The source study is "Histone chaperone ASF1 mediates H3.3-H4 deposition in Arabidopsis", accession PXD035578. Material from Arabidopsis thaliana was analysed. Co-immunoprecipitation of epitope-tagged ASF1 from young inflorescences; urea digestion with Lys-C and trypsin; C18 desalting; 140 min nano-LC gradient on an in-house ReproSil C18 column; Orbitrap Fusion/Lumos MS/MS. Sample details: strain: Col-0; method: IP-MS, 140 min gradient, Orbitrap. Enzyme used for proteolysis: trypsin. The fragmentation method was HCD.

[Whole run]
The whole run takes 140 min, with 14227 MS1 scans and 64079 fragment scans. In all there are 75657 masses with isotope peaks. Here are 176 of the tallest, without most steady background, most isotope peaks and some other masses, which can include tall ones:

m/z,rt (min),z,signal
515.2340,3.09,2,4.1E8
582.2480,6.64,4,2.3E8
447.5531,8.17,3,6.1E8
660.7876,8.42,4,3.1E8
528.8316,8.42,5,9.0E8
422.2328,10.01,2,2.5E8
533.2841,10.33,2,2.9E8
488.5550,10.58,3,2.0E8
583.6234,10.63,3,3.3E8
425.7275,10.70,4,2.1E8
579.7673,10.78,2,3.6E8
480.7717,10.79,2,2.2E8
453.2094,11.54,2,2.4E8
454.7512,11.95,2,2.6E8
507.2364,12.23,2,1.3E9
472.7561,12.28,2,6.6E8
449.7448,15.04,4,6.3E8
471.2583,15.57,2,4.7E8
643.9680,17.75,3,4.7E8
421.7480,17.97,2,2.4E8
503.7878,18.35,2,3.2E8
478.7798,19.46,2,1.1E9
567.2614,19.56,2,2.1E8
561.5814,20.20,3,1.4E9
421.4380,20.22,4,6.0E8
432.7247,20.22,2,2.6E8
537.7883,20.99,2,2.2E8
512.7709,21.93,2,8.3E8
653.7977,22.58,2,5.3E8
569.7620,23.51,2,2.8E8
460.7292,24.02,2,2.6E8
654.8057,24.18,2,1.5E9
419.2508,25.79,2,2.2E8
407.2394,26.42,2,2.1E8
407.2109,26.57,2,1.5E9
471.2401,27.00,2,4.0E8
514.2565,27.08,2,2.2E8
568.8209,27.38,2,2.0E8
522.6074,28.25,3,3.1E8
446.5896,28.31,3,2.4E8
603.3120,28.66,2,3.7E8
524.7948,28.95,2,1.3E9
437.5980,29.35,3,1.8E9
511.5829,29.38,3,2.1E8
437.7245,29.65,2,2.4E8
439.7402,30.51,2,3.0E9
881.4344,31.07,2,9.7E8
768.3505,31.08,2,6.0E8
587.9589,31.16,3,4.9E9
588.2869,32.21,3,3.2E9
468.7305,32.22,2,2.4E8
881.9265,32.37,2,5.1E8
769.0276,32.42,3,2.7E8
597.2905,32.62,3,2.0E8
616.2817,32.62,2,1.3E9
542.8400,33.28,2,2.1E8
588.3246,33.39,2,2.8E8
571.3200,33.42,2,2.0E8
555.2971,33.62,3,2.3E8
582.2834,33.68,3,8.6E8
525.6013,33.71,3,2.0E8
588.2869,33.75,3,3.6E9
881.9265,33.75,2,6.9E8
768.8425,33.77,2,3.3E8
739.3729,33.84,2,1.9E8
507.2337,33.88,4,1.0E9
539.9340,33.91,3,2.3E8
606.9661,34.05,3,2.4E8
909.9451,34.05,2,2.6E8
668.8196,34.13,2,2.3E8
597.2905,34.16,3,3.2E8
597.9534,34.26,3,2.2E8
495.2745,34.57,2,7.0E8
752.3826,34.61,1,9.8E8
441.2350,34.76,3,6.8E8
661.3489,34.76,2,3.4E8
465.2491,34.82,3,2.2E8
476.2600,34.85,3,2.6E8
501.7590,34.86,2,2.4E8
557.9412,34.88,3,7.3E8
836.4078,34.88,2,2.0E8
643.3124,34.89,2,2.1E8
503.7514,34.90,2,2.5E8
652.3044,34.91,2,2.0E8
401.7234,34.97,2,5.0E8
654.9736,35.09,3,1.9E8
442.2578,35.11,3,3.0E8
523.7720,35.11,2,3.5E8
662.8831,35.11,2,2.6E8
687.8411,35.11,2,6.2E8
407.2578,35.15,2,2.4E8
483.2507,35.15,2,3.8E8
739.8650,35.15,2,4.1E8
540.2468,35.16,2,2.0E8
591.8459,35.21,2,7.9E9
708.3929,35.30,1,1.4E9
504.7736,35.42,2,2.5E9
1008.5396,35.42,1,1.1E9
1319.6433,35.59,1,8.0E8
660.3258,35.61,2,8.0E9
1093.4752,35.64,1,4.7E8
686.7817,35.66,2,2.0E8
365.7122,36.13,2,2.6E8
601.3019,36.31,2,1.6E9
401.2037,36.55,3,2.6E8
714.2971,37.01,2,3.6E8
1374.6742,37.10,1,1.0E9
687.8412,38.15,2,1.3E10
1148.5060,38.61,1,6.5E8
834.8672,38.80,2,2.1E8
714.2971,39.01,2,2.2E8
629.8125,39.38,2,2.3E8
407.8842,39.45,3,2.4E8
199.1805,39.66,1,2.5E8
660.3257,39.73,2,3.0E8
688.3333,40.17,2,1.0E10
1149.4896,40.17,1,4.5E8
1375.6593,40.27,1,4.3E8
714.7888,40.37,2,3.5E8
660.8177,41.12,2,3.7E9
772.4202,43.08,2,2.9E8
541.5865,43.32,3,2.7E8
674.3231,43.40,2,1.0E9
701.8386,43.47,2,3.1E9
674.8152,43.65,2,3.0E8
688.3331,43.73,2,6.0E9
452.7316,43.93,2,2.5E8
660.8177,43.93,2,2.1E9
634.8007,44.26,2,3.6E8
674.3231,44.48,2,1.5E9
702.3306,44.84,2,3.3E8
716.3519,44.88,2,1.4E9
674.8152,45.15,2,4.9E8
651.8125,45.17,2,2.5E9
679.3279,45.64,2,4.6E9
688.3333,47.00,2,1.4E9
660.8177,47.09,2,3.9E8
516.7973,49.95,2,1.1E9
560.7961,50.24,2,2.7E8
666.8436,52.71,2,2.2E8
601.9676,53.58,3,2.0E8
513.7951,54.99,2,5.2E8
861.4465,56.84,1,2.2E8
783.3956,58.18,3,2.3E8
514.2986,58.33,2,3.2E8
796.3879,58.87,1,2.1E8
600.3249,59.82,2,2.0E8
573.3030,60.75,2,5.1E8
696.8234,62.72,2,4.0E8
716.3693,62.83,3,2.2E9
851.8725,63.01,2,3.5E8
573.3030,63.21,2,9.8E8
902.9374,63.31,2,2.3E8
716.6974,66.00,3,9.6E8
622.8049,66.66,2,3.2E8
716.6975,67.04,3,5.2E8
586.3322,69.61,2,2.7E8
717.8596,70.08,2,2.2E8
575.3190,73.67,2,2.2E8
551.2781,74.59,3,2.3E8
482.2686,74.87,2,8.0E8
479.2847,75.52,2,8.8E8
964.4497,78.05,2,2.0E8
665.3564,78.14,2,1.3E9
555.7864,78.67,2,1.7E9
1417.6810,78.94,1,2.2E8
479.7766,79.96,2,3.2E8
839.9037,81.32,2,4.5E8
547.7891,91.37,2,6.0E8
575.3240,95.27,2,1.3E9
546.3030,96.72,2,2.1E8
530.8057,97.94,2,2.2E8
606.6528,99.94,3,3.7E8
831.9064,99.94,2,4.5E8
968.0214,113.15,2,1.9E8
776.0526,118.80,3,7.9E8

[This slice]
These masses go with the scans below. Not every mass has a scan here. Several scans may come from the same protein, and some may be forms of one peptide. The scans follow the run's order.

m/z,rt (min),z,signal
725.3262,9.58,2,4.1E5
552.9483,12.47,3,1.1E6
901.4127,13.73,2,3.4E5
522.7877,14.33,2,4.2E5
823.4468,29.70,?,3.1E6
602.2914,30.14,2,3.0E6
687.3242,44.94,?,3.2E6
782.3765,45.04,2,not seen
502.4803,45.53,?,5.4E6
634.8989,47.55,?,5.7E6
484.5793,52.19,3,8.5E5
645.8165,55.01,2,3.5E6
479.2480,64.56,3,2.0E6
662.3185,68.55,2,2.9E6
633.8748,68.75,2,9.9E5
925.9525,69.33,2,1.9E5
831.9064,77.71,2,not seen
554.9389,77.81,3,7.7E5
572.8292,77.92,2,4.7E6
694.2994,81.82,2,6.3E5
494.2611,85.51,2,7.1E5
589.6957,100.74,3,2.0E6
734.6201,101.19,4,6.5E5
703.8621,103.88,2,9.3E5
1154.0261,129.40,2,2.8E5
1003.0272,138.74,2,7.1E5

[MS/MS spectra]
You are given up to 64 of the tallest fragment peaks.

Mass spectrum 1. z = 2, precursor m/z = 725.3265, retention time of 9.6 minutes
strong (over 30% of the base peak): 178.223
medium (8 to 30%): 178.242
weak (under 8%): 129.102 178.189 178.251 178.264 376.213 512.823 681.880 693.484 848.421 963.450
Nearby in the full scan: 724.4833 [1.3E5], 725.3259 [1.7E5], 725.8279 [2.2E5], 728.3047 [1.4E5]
Putative peptide: VGDENSTANGEASAK
Assignment confidence: uncertain
Lower-ranked matches: none in contention
Peak labels: {"848.421": "y9", "129.102": "a2", "376.213": "y4"}

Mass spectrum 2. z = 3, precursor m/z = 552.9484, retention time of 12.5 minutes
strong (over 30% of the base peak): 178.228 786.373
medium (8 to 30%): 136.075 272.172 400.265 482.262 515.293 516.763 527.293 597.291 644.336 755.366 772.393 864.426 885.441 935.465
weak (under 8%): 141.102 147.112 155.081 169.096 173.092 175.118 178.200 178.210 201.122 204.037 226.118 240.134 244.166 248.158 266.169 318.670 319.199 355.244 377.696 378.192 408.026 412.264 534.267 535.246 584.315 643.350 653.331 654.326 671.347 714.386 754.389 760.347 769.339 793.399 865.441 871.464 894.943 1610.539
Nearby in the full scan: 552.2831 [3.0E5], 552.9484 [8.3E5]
Putative peptide: RVVGDGSDVQEDKPR
Assignment confidence: secure
Lower-ranked matches: none in contention
Peak labels: {"786.373": "b8", "644.336": "y5", "772.393": "y6", "755.366": "y6-NH3", "400.265": "y3", "527.293": "b5", "515.293": "y4", "272.172": "y2", "885.441": "b9", "378.192": "y6-NH3²⁺", "175.118": "y1", "584.315": "b6", "355.244": "b3", "754.389": "y6-H2O", "871.464": "y7", "654.326": "b7-NH3", "377.696": "y6-H2O²⁺", "671.347": "b7", "643.350": "a7", "769.339": "b8-NH3", "653.331": "b7-H2O", "412.264": "b4"}

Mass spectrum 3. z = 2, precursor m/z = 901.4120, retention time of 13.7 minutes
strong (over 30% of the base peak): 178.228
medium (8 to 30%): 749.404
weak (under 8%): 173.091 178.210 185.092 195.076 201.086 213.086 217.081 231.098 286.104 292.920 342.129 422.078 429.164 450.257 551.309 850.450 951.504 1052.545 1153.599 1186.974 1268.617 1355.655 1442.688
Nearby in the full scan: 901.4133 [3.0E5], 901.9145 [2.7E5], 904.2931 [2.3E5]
Putative peptide: ETESSDTTTTPTTTTTK
Assignment confidence: secure
Lower-ranked matches: none in contention
Peak labels: {"749.404": "y7", "1052.545": "y10", "850.450": "y8", "951.504": "y9", "1153.599": "y11", "213.086": "b2-H2O", "1268.617": "y12", "1355.655": "y13", "450.257": "y4", "342.129": "b3-H2O", "429.164": "b4-H2O", "217.081": "int. ES", "1442.688": "y14", "551.309": "y5", "231.098": "b2"}

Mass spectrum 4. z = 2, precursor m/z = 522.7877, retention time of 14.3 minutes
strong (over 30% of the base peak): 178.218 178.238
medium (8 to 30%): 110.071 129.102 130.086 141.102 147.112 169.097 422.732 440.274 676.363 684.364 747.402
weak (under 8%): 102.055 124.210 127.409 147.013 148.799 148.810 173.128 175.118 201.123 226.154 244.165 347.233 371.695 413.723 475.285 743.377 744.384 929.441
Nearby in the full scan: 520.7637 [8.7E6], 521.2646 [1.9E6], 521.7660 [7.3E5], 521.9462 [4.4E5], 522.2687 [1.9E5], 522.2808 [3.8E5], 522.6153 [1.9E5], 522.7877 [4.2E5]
Putative peptide: LSPASNGATVK
Assignment confidence: probable
Lower-ranked matches: none in contention
Peak labels: {"676.363": "y7", "747.402": "y8", "129.102": "y1-H2O", "422.732": "y9²⁺", "147.112": "y1", "130.086": "y1-NH3", "201.123": "b2", "347.233": "y3", "413.723": "y9-H2O²⁺", "475.285": "y5", "173.128": "a2"}

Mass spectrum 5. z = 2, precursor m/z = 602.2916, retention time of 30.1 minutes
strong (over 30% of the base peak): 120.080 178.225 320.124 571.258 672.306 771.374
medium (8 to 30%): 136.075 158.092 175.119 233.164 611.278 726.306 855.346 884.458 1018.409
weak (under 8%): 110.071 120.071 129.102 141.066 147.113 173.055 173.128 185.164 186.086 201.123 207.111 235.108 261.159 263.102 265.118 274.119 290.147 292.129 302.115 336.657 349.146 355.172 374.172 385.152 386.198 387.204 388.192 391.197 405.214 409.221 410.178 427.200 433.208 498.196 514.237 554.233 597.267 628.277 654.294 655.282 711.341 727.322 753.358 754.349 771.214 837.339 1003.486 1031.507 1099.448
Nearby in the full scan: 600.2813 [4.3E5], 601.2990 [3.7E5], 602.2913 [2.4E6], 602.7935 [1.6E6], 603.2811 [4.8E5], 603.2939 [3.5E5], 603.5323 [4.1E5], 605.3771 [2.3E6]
Putative peptide: GDFLVTGSHDR
Assignment confidence: secure
Lower-ranked matches: none in contention
Peak labels: {"672.306": "y6", "120.080": "immonium F", "771.374": "y7", "320.124": "b3", "571.258": "y5", "175.119": "y1", "884.458": "y8", "158.092": "y1-NH3", "233.164": "int. FL-CO", "433.208": "b4", "754.349": "y7-NH3", "405.214": "a4", "261.159": "int. FL", "655.282": "y6-NH3", "514.237": "y4", "110.071": "immonium H", "654.294": "y6-H2O", "292.129": "a3", "336.657": "y6²⁺", "173.128": "int. VT-CO", "753.358": "y7-H2O", "173.055": "b2", "410.178": "y3-NH3", "554.233": "y5-NH3", "235.108": "int. DF-CO", "290.147": "y2", "263.102": "int. DF", "302.115": "b3-H2O", "201.123": "int. VT"}

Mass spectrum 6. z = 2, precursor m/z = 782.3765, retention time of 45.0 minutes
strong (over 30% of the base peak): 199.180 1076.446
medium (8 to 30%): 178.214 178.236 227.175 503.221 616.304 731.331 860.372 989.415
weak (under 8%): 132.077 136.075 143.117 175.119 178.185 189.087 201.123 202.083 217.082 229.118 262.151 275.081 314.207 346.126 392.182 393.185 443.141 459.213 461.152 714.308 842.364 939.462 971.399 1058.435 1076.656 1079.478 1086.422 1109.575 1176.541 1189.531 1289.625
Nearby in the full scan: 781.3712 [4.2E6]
Putative peptide: no peptide assigned

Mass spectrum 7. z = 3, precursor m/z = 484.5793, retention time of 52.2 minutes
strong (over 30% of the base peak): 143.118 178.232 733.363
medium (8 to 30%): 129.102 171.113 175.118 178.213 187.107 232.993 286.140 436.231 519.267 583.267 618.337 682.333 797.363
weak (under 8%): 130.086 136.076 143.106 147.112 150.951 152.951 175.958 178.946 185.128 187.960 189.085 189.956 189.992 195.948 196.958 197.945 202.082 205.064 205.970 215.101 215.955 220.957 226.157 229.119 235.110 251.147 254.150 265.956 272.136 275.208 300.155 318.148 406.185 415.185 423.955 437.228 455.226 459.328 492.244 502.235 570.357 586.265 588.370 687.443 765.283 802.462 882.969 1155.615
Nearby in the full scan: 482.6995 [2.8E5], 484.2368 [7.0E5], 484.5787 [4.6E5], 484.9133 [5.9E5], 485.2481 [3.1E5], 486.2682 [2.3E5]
Putative peptide: M(+15.99)GLSNMDVEALKK
Assignment confidence: probable
Lower-ranked matches: none in contention
Peak labels: {"129.102": "y1-H2O", "147.112": "y1", "802.462": "y7", "588.370": "y5", "318.148": "b3", "459.328": "y4", "275.208": "y2", "130.086": "y1-NH3", "687.443": "y6", "570.357": "y5-H2O", "455.226": "b5-CH4SO", "586.265": "b6-CH4SO", "254.150": "b3-CH4SO", "205.064": "b2", "765.283": "b7"}
Probable co-eluting peptide: GLDVM(+15.99)FNR/2 at m/z 484.24, with b2 171.113, y1 175.118, b3 286.140, y3 436.231, y4 583.267, y5 682.333, y6 797.363

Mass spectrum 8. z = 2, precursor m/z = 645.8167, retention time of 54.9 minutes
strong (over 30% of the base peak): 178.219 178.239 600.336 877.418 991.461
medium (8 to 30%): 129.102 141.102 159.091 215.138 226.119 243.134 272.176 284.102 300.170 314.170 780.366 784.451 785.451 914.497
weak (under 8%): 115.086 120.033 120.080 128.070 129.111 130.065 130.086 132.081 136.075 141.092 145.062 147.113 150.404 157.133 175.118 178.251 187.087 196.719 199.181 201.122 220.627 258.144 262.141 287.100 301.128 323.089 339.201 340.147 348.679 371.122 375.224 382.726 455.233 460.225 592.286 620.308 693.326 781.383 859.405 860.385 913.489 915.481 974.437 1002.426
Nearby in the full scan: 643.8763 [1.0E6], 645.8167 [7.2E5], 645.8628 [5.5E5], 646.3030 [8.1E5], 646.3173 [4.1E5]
Putative peptide: IWNPSTGSC(+57.02)LR
Assignment confidence: secure
Lower-ranked matches: none in contention
Peak labels: {"877.418": "y8", "991.461": "y9", "272.176": "a2", "780.366": "y7", "300.170": "b2", "159.091": "immonium W", "175.118": "y1", "592.286": "y5", "693.326": "y6", "974.437": "y9-NH3", "860.385": "y8-NH3", "859.405": "y8-H2O"}

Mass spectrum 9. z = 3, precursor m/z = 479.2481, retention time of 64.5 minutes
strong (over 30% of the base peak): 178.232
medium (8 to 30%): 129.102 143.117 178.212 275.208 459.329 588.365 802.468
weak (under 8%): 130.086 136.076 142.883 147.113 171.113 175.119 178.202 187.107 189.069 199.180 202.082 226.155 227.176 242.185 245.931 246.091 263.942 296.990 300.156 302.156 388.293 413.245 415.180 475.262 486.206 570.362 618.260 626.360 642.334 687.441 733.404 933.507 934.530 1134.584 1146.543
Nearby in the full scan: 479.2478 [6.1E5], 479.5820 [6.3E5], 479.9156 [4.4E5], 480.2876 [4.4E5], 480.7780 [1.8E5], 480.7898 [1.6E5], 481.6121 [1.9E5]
Against scan 7, this peptide measures about 15.99 Da lighter. The peaks in common include that scan's y1, y2, y4, y5, y6 and y7. Moved by the same mass: scan 7's b2 to 189.069, b3 to 302.156.
Putative peptide: MGLSNMDVEALKK
Assignment confidence: secure
Lower-ranked matches: none in contention
Peak labels: {"129.102": "y1-H2O", "588.365": "y5", "802.468": "y7", "275.208": "y2", "459.329": "y4", "687.441": "y6", "933.507": "y8", "1134.584": "y10", "189.069": "b2", "147.113": "y1", "415.180": "int. DVEA", "130.086": "y1-NH3", "570.362": "y5-H2O", "388.293": "y3", "300.156": "int. VEA", "302.156": "b3", "486.206": "b5-NH3"}

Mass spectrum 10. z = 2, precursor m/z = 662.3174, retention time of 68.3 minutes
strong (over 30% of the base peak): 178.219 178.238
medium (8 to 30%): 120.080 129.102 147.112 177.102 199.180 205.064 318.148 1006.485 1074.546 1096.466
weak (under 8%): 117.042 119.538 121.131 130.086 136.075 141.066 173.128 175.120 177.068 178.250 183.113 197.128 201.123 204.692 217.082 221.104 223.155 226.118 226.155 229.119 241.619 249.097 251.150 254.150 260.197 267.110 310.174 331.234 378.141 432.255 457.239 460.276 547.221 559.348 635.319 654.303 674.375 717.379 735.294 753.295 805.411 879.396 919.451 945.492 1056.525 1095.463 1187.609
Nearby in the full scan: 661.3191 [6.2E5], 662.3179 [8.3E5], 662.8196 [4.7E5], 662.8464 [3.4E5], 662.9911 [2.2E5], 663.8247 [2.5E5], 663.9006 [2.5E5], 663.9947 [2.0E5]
Compared with scan 7, this peptide measures about 128.10 Da lighter. Recurring here: scan 7's b2, b3 and y1. Shifted by that mass: scan 7's y4 to 331.234 (y3 here), y5 to 460.276 (y4 here), y6 to 559.348 (y5 here), y7 to 674.375 (y6 here).
Putative peptide: M(+15.99)GLSNMDVEALK
Assignment confidence: secure
Lower-ranked matches: none in contention
Peak labels: {"1006.485": "y9", "205.064": "b2", "147.112": "y1", "318.148": "b3", "129.102": "y1-H2O", "130.086": "y1-NH3", "254.150": "b3-CH4SO", "805.411": "y7", "919.451": "y8", "331.234": "y3", "559.348": "y5", "460.276": "y4", "674.375": "y6", "260.197": "y2", "177.068": "a2", "141.066": "b2-CH4SO"}

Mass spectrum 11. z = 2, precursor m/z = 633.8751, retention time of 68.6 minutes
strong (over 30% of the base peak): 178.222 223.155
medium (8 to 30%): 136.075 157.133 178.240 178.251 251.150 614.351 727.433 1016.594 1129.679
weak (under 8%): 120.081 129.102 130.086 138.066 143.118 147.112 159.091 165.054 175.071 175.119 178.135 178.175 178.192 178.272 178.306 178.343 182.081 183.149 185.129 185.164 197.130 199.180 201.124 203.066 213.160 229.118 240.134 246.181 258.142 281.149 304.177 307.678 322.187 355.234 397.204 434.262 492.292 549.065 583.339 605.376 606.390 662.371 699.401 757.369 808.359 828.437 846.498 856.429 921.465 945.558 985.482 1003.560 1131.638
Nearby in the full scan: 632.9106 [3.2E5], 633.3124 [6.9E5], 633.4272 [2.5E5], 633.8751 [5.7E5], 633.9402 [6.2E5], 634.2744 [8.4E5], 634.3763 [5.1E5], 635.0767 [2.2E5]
Putative peptide: HIAVALLDSTVK
Assignment confidence: secure
Lower-ranked matches: none in contention
Peak labels: {"223.155": "a2", "1016.594": "y10", "251.150": "b2", "1129.679": "y11", "304.177": "b3-H2O", "434.262": "y4", "147.112": "y1", "129.102": "y1-H2O", "355.234": "int. IAVA", "846.498": "y8", "322.187": "b3", "130.086": "y1-NH3", "945.558": "y9", "492.292": "b5", "662.371": "y6", "605.376": "b6", "1003.560": "b10-H2O", "246.181": "y2"}

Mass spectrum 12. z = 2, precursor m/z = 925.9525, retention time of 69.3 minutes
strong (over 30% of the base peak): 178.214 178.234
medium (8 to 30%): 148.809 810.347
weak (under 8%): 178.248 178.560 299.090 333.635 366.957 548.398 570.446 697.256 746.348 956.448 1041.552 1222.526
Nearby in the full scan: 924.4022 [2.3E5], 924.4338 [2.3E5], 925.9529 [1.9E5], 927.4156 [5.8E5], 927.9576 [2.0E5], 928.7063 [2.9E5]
Putative peptide: HGPM(+15.99)EEIPEEGVAALAGK
Assignment confidence: uncertain
Lower-ranked matches: none in contention
Peak labels: {"810.347": "b7", "1041.552": "y11", "746.348": "b7-CH4SO", "1222.526": "b11", "697.256": "b6"}

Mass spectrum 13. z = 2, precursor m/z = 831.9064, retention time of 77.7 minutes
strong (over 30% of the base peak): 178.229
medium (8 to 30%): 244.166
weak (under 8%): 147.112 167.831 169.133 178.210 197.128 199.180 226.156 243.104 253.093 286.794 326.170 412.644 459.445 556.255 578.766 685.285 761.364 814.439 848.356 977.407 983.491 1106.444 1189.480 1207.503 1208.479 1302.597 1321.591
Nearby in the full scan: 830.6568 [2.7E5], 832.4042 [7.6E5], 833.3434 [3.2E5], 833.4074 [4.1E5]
Putative peptide: HDGVFEYEETIVPK
Assignment confidence: secure
Lower-ranked matches: none in contention
Peak labels: {"244.166": "y2", "1189.480": "b10-H2O", "1207.503": "b10", "848.356": "b7", "253.093": "b2", "147.112": "y1", "977.407": "b8", "685.285": "b6", "1106.444": "b9", "226.156": "y2-H2O", "556.255": "b5"}

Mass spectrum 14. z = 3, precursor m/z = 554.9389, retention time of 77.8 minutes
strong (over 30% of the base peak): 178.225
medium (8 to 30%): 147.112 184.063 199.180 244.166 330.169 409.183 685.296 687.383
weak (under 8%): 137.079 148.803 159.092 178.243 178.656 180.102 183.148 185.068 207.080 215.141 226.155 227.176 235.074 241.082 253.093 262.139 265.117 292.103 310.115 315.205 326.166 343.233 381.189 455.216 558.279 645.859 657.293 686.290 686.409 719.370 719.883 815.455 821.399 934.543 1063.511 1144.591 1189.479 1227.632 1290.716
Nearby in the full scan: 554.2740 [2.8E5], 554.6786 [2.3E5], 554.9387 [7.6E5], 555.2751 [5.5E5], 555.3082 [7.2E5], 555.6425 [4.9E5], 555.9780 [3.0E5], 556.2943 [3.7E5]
Same neutral mass as scan 13, at another charge and at about the same time. Shared peaks include that scan's b2, b6, y1 and y2.
Putative peptide: HDGVFEYEETIVPK
Assignment confidence: secure
Lower-ranked matches: none in contention
Peak labels: {"244.166": "y2", "685.296": "b6", "147.112": "y1", "409.183": "b4", "381.189": "a4", "343.233": "y3", "253.093": "b2", "226.155": "y2-H2O", "1189.479": "b10-H2O", "686.409": "y6", "292.103": "b3-H2O", "310.115": "b3", "815.455": "y7"}

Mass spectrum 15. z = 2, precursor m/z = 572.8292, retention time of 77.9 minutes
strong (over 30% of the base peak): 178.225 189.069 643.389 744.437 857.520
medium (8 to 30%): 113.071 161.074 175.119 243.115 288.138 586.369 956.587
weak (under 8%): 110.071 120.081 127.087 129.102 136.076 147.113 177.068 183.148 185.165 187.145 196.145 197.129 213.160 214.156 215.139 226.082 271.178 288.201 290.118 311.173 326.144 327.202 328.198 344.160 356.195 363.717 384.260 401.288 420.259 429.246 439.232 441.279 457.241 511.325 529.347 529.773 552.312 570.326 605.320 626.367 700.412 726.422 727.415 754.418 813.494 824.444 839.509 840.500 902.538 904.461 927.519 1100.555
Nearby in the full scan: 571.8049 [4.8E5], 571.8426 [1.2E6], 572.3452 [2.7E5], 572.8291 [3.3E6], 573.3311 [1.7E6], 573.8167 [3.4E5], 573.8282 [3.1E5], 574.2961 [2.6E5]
Putative peptide: unknown

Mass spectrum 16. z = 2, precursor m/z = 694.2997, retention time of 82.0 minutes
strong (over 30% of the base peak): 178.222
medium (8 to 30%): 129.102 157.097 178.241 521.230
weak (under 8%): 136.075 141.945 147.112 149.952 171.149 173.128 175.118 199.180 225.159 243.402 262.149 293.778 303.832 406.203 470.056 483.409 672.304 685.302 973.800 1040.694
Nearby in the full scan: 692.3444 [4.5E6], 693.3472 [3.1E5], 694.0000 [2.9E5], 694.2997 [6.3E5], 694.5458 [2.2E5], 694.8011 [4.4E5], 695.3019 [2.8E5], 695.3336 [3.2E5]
Putative peptide: unidentified

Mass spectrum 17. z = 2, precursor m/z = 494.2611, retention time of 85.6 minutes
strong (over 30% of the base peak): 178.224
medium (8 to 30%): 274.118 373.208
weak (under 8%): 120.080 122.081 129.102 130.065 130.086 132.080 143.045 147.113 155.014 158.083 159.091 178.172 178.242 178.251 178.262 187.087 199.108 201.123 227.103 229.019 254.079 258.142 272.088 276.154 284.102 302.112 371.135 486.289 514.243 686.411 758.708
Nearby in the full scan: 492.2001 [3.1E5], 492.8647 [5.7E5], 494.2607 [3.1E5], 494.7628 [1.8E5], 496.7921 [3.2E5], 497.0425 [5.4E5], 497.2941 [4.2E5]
Putative peptide: DWSLIPEK
Assignment confidence: secure
Lower-ranked matches: none in contention
Peak labels: {"373.208": "y3", "274.118": "a2", "686.411": "y6", "284.102": "b2-H2O", "147.113": "y1", "371.135": "b3-H2O", "486.289": "y4", "258.142": "y2-H2O", "129.102": "y1-H2O", "159.091": "immonium W", "276.154": "y2", "302.112": "b2", "130.086": "y1-NH3"}

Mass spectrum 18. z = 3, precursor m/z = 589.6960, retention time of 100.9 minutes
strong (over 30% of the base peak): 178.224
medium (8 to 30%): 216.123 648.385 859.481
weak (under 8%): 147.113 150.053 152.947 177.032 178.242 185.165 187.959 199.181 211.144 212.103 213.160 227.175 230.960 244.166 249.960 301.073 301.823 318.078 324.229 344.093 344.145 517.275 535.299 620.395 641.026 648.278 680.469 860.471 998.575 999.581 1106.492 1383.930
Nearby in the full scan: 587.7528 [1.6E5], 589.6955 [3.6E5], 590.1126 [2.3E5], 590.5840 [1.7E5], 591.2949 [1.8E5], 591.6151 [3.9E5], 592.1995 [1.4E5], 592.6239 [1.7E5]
Putative peptide: not identified

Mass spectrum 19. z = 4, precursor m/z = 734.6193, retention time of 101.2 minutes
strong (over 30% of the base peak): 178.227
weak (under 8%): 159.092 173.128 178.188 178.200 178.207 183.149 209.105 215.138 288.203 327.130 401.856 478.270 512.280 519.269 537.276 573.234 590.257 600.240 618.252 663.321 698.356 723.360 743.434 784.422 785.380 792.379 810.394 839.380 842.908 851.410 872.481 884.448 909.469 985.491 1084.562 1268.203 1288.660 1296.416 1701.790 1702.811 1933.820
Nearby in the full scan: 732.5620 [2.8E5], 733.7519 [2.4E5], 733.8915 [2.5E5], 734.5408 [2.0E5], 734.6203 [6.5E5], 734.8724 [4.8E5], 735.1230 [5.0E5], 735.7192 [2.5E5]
Putative peptide: AHGGTIWSITPIPNDSGFVTVSADHEVK
Assignment confidence: probable
Lower-ranked matches: none in contention
Peak labels: {"851.410": "y16²⁺", "792.379": "b8-H2O", "985.491": "y9", "1084.562": "y10", "785.380": "y7", "810.394": "b8", "537.276": "b6", "884.448": "y8", "842.908": "y16-NH3²⁺", "698.356": "y6", "723.360": "b7", "1701.790": "y16", "519.269": "b6-H2O", "159.092": "immonium W", "327.130": "int. PND", "512.280": "y4", "1288.660": "y12", "618.252": "int. PNDSGF", "209.105": "b2"}

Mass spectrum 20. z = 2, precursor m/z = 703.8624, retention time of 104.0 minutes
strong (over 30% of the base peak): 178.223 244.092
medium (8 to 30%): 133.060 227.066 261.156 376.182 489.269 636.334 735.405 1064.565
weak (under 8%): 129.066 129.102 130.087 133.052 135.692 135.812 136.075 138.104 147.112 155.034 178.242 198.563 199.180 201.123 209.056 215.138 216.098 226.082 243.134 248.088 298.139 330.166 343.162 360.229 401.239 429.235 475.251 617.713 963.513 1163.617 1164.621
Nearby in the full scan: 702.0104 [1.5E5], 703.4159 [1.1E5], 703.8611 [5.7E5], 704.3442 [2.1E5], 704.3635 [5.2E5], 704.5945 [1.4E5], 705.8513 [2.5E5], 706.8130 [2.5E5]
Putative peptide: DQVTDLVFLDGGK
Assignment confidence: secure
Lower-ranked matches: none in contention
Peak labels: {"244.092": "b2", "636.334": "y6", "376.182": "y4", "261.156": "y3", "1064.565": "y10", "227.066": "b2-NH3", "735.405": "y7", "489.269": "y5", "963.513": "y9", "129.102": "y1-H2O", "343.162": "b3", "330.166": "int. TDL", "429.235": "int. VTDL", "226.082": "b2-H2O", "360.229": "int. LVF", "201.123": "int. VT", "216.098": "a2", "147.112": "y1", "130.087": "y1-NH3"}

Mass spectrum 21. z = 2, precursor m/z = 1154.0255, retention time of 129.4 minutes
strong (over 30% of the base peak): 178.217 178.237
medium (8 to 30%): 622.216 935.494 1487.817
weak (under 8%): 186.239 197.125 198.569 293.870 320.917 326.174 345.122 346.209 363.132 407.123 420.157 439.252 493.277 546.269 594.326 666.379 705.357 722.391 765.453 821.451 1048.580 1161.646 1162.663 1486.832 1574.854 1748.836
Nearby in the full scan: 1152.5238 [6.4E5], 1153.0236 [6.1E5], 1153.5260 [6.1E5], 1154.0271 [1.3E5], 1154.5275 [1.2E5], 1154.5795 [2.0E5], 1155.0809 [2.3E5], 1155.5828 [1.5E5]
Putative peptide: unassigned

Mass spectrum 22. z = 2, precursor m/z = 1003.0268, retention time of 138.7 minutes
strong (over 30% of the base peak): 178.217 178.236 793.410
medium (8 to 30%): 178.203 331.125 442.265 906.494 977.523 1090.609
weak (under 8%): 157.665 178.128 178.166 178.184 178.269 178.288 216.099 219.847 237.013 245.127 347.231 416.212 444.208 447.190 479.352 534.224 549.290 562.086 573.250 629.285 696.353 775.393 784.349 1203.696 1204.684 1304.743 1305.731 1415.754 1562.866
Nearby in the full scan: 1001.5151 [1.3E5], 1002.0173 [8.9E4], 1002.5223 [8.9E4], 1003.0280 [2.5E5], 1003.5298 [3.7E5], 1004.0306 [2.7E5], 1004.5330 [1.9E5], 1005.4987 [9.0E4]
Putative peptide: TNDLEQTLLALPFSDSLK
Assignment confidence: secure
Lower-ranked matches: none in contention
Peak labels: {"793.410": "y7", "331.125": "b3", "977.523": "y9", "906.494": "y8", "1090.609": "y10", "1304.743": "y12", "447.190": "int. PFSD", "549.290": "y5", "1203.696": "y11", "347.231": "y3", "1415.754": "y13-NH3", "573.250": "b5", "444.208": "b4", "775.393": "y7-H2O", "216.099": "b2", "416.212": "a4", "784.349": "b7-H2O", "696.353": "y6"}

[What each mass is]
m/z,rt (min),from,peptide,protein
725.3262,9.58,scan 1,VGDENSTANGEASAK (uncertain),"Small-subunit processome Utp12 domain-containing protein (A0A654FBA3), if the peptide is right"
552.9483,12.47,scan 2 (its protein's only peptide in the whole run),RVVGDGSDVQEDKPR,hypothetical protein (A0A7G2FNG5) (rests on one peptide)
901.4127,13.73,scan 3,ETESSDTTTTPTTTTTK,Uncharacterized protein At1g09520 (Q0WLC9)
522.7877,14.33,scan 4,LSPASNGATVK,Uncharacterized protein At1g09520 (Q0WLC9)
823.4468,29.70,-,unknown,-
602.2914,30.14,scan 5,GDFLVTGSHDR,Small-subunit processome Utp12 domain-containing protein (A0A654FBA3)
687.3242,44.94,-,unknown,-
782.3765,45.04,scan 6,unknown,-
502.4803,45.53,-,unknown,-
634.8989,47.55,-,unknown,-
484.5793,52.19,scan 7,M(+15.99)GLSNMDVEALKK,RPL10AB
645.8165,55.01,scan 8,IWNPSTGSC(+57.02)LR,Small-subunit processome Utp12 domain-containing protein (A0A654FBA3)
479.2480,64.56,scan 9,MGLSNMDVEALKK,RPL10AB
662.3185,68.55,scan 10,M(+15.99)GLSNMDVEALK,RPL10AB
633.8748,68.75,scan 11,HIAVALLDSTVK,Small-subunit processome Utp12 domain-containing protein (A0A654FBA3)
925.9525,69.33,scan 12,HGPM(+15.99)EEIPEEGVAALAGK (uncertain),"Small-subunit processome Utp12 domain-containing protein (A0A654FBA3), if the peptide is right"
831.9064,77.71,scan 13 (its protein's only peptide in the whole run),HDGVFEYEETIVPK,PDP2 (rests on one peptide)
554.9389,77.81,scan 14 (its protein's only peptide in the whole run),HDGVFEYEETIVPK,PDP2 (rests on one peptide)
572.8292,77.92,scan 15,unknown,-
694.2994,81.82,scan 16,unknown,-
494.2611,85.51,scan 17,DWSLIPEK,Small-subunit processome Utp12 domain-containing protein (A0A654FBA3)
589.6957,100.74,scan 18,unknown,-
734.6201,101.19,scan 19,AHGGTIWSITPIPNDSGFVTVSADHEVK,Small-subunit processome Utp12 domain-containing protein (A0A654FBA3)
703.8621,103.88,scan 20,DQVTDLVFLDGGK,Small-subunit processome Utp12 domain-containing protein (A0A654FBA3)
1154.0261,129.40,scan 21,unknown,-
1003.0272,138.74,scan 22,TNDLEQTLLALPFSDSLK,Small-subunit processome Utp12 domain-containing protein (A0A654FBA3)

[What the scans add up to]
- Scans 3 and 4: 2 peptides of Uncharacterized protein At1g09520 (At1g09520, Q0WLC9). These scans cover residues 208-235 of its 260 residues.
- Scans 5, 8, 11, 17, 19, 20 and 22: 7 peptides of Small-subunit processome Utp12 domain-containing protein (At3g21540, A0A654FBA3). These scans cover residues 149-161, 431-441, 485-512, 554-565, 678-688, 808-825 and 832-839 of its 955 residues. Scans 1 and 12 may belong here too.
- Scans 7, 9 and 10: 2 peptides of Large ribosomal subunit protein uL1y (RPL10AB, P59230). These scans cover residues 79-91 of its 216 residues.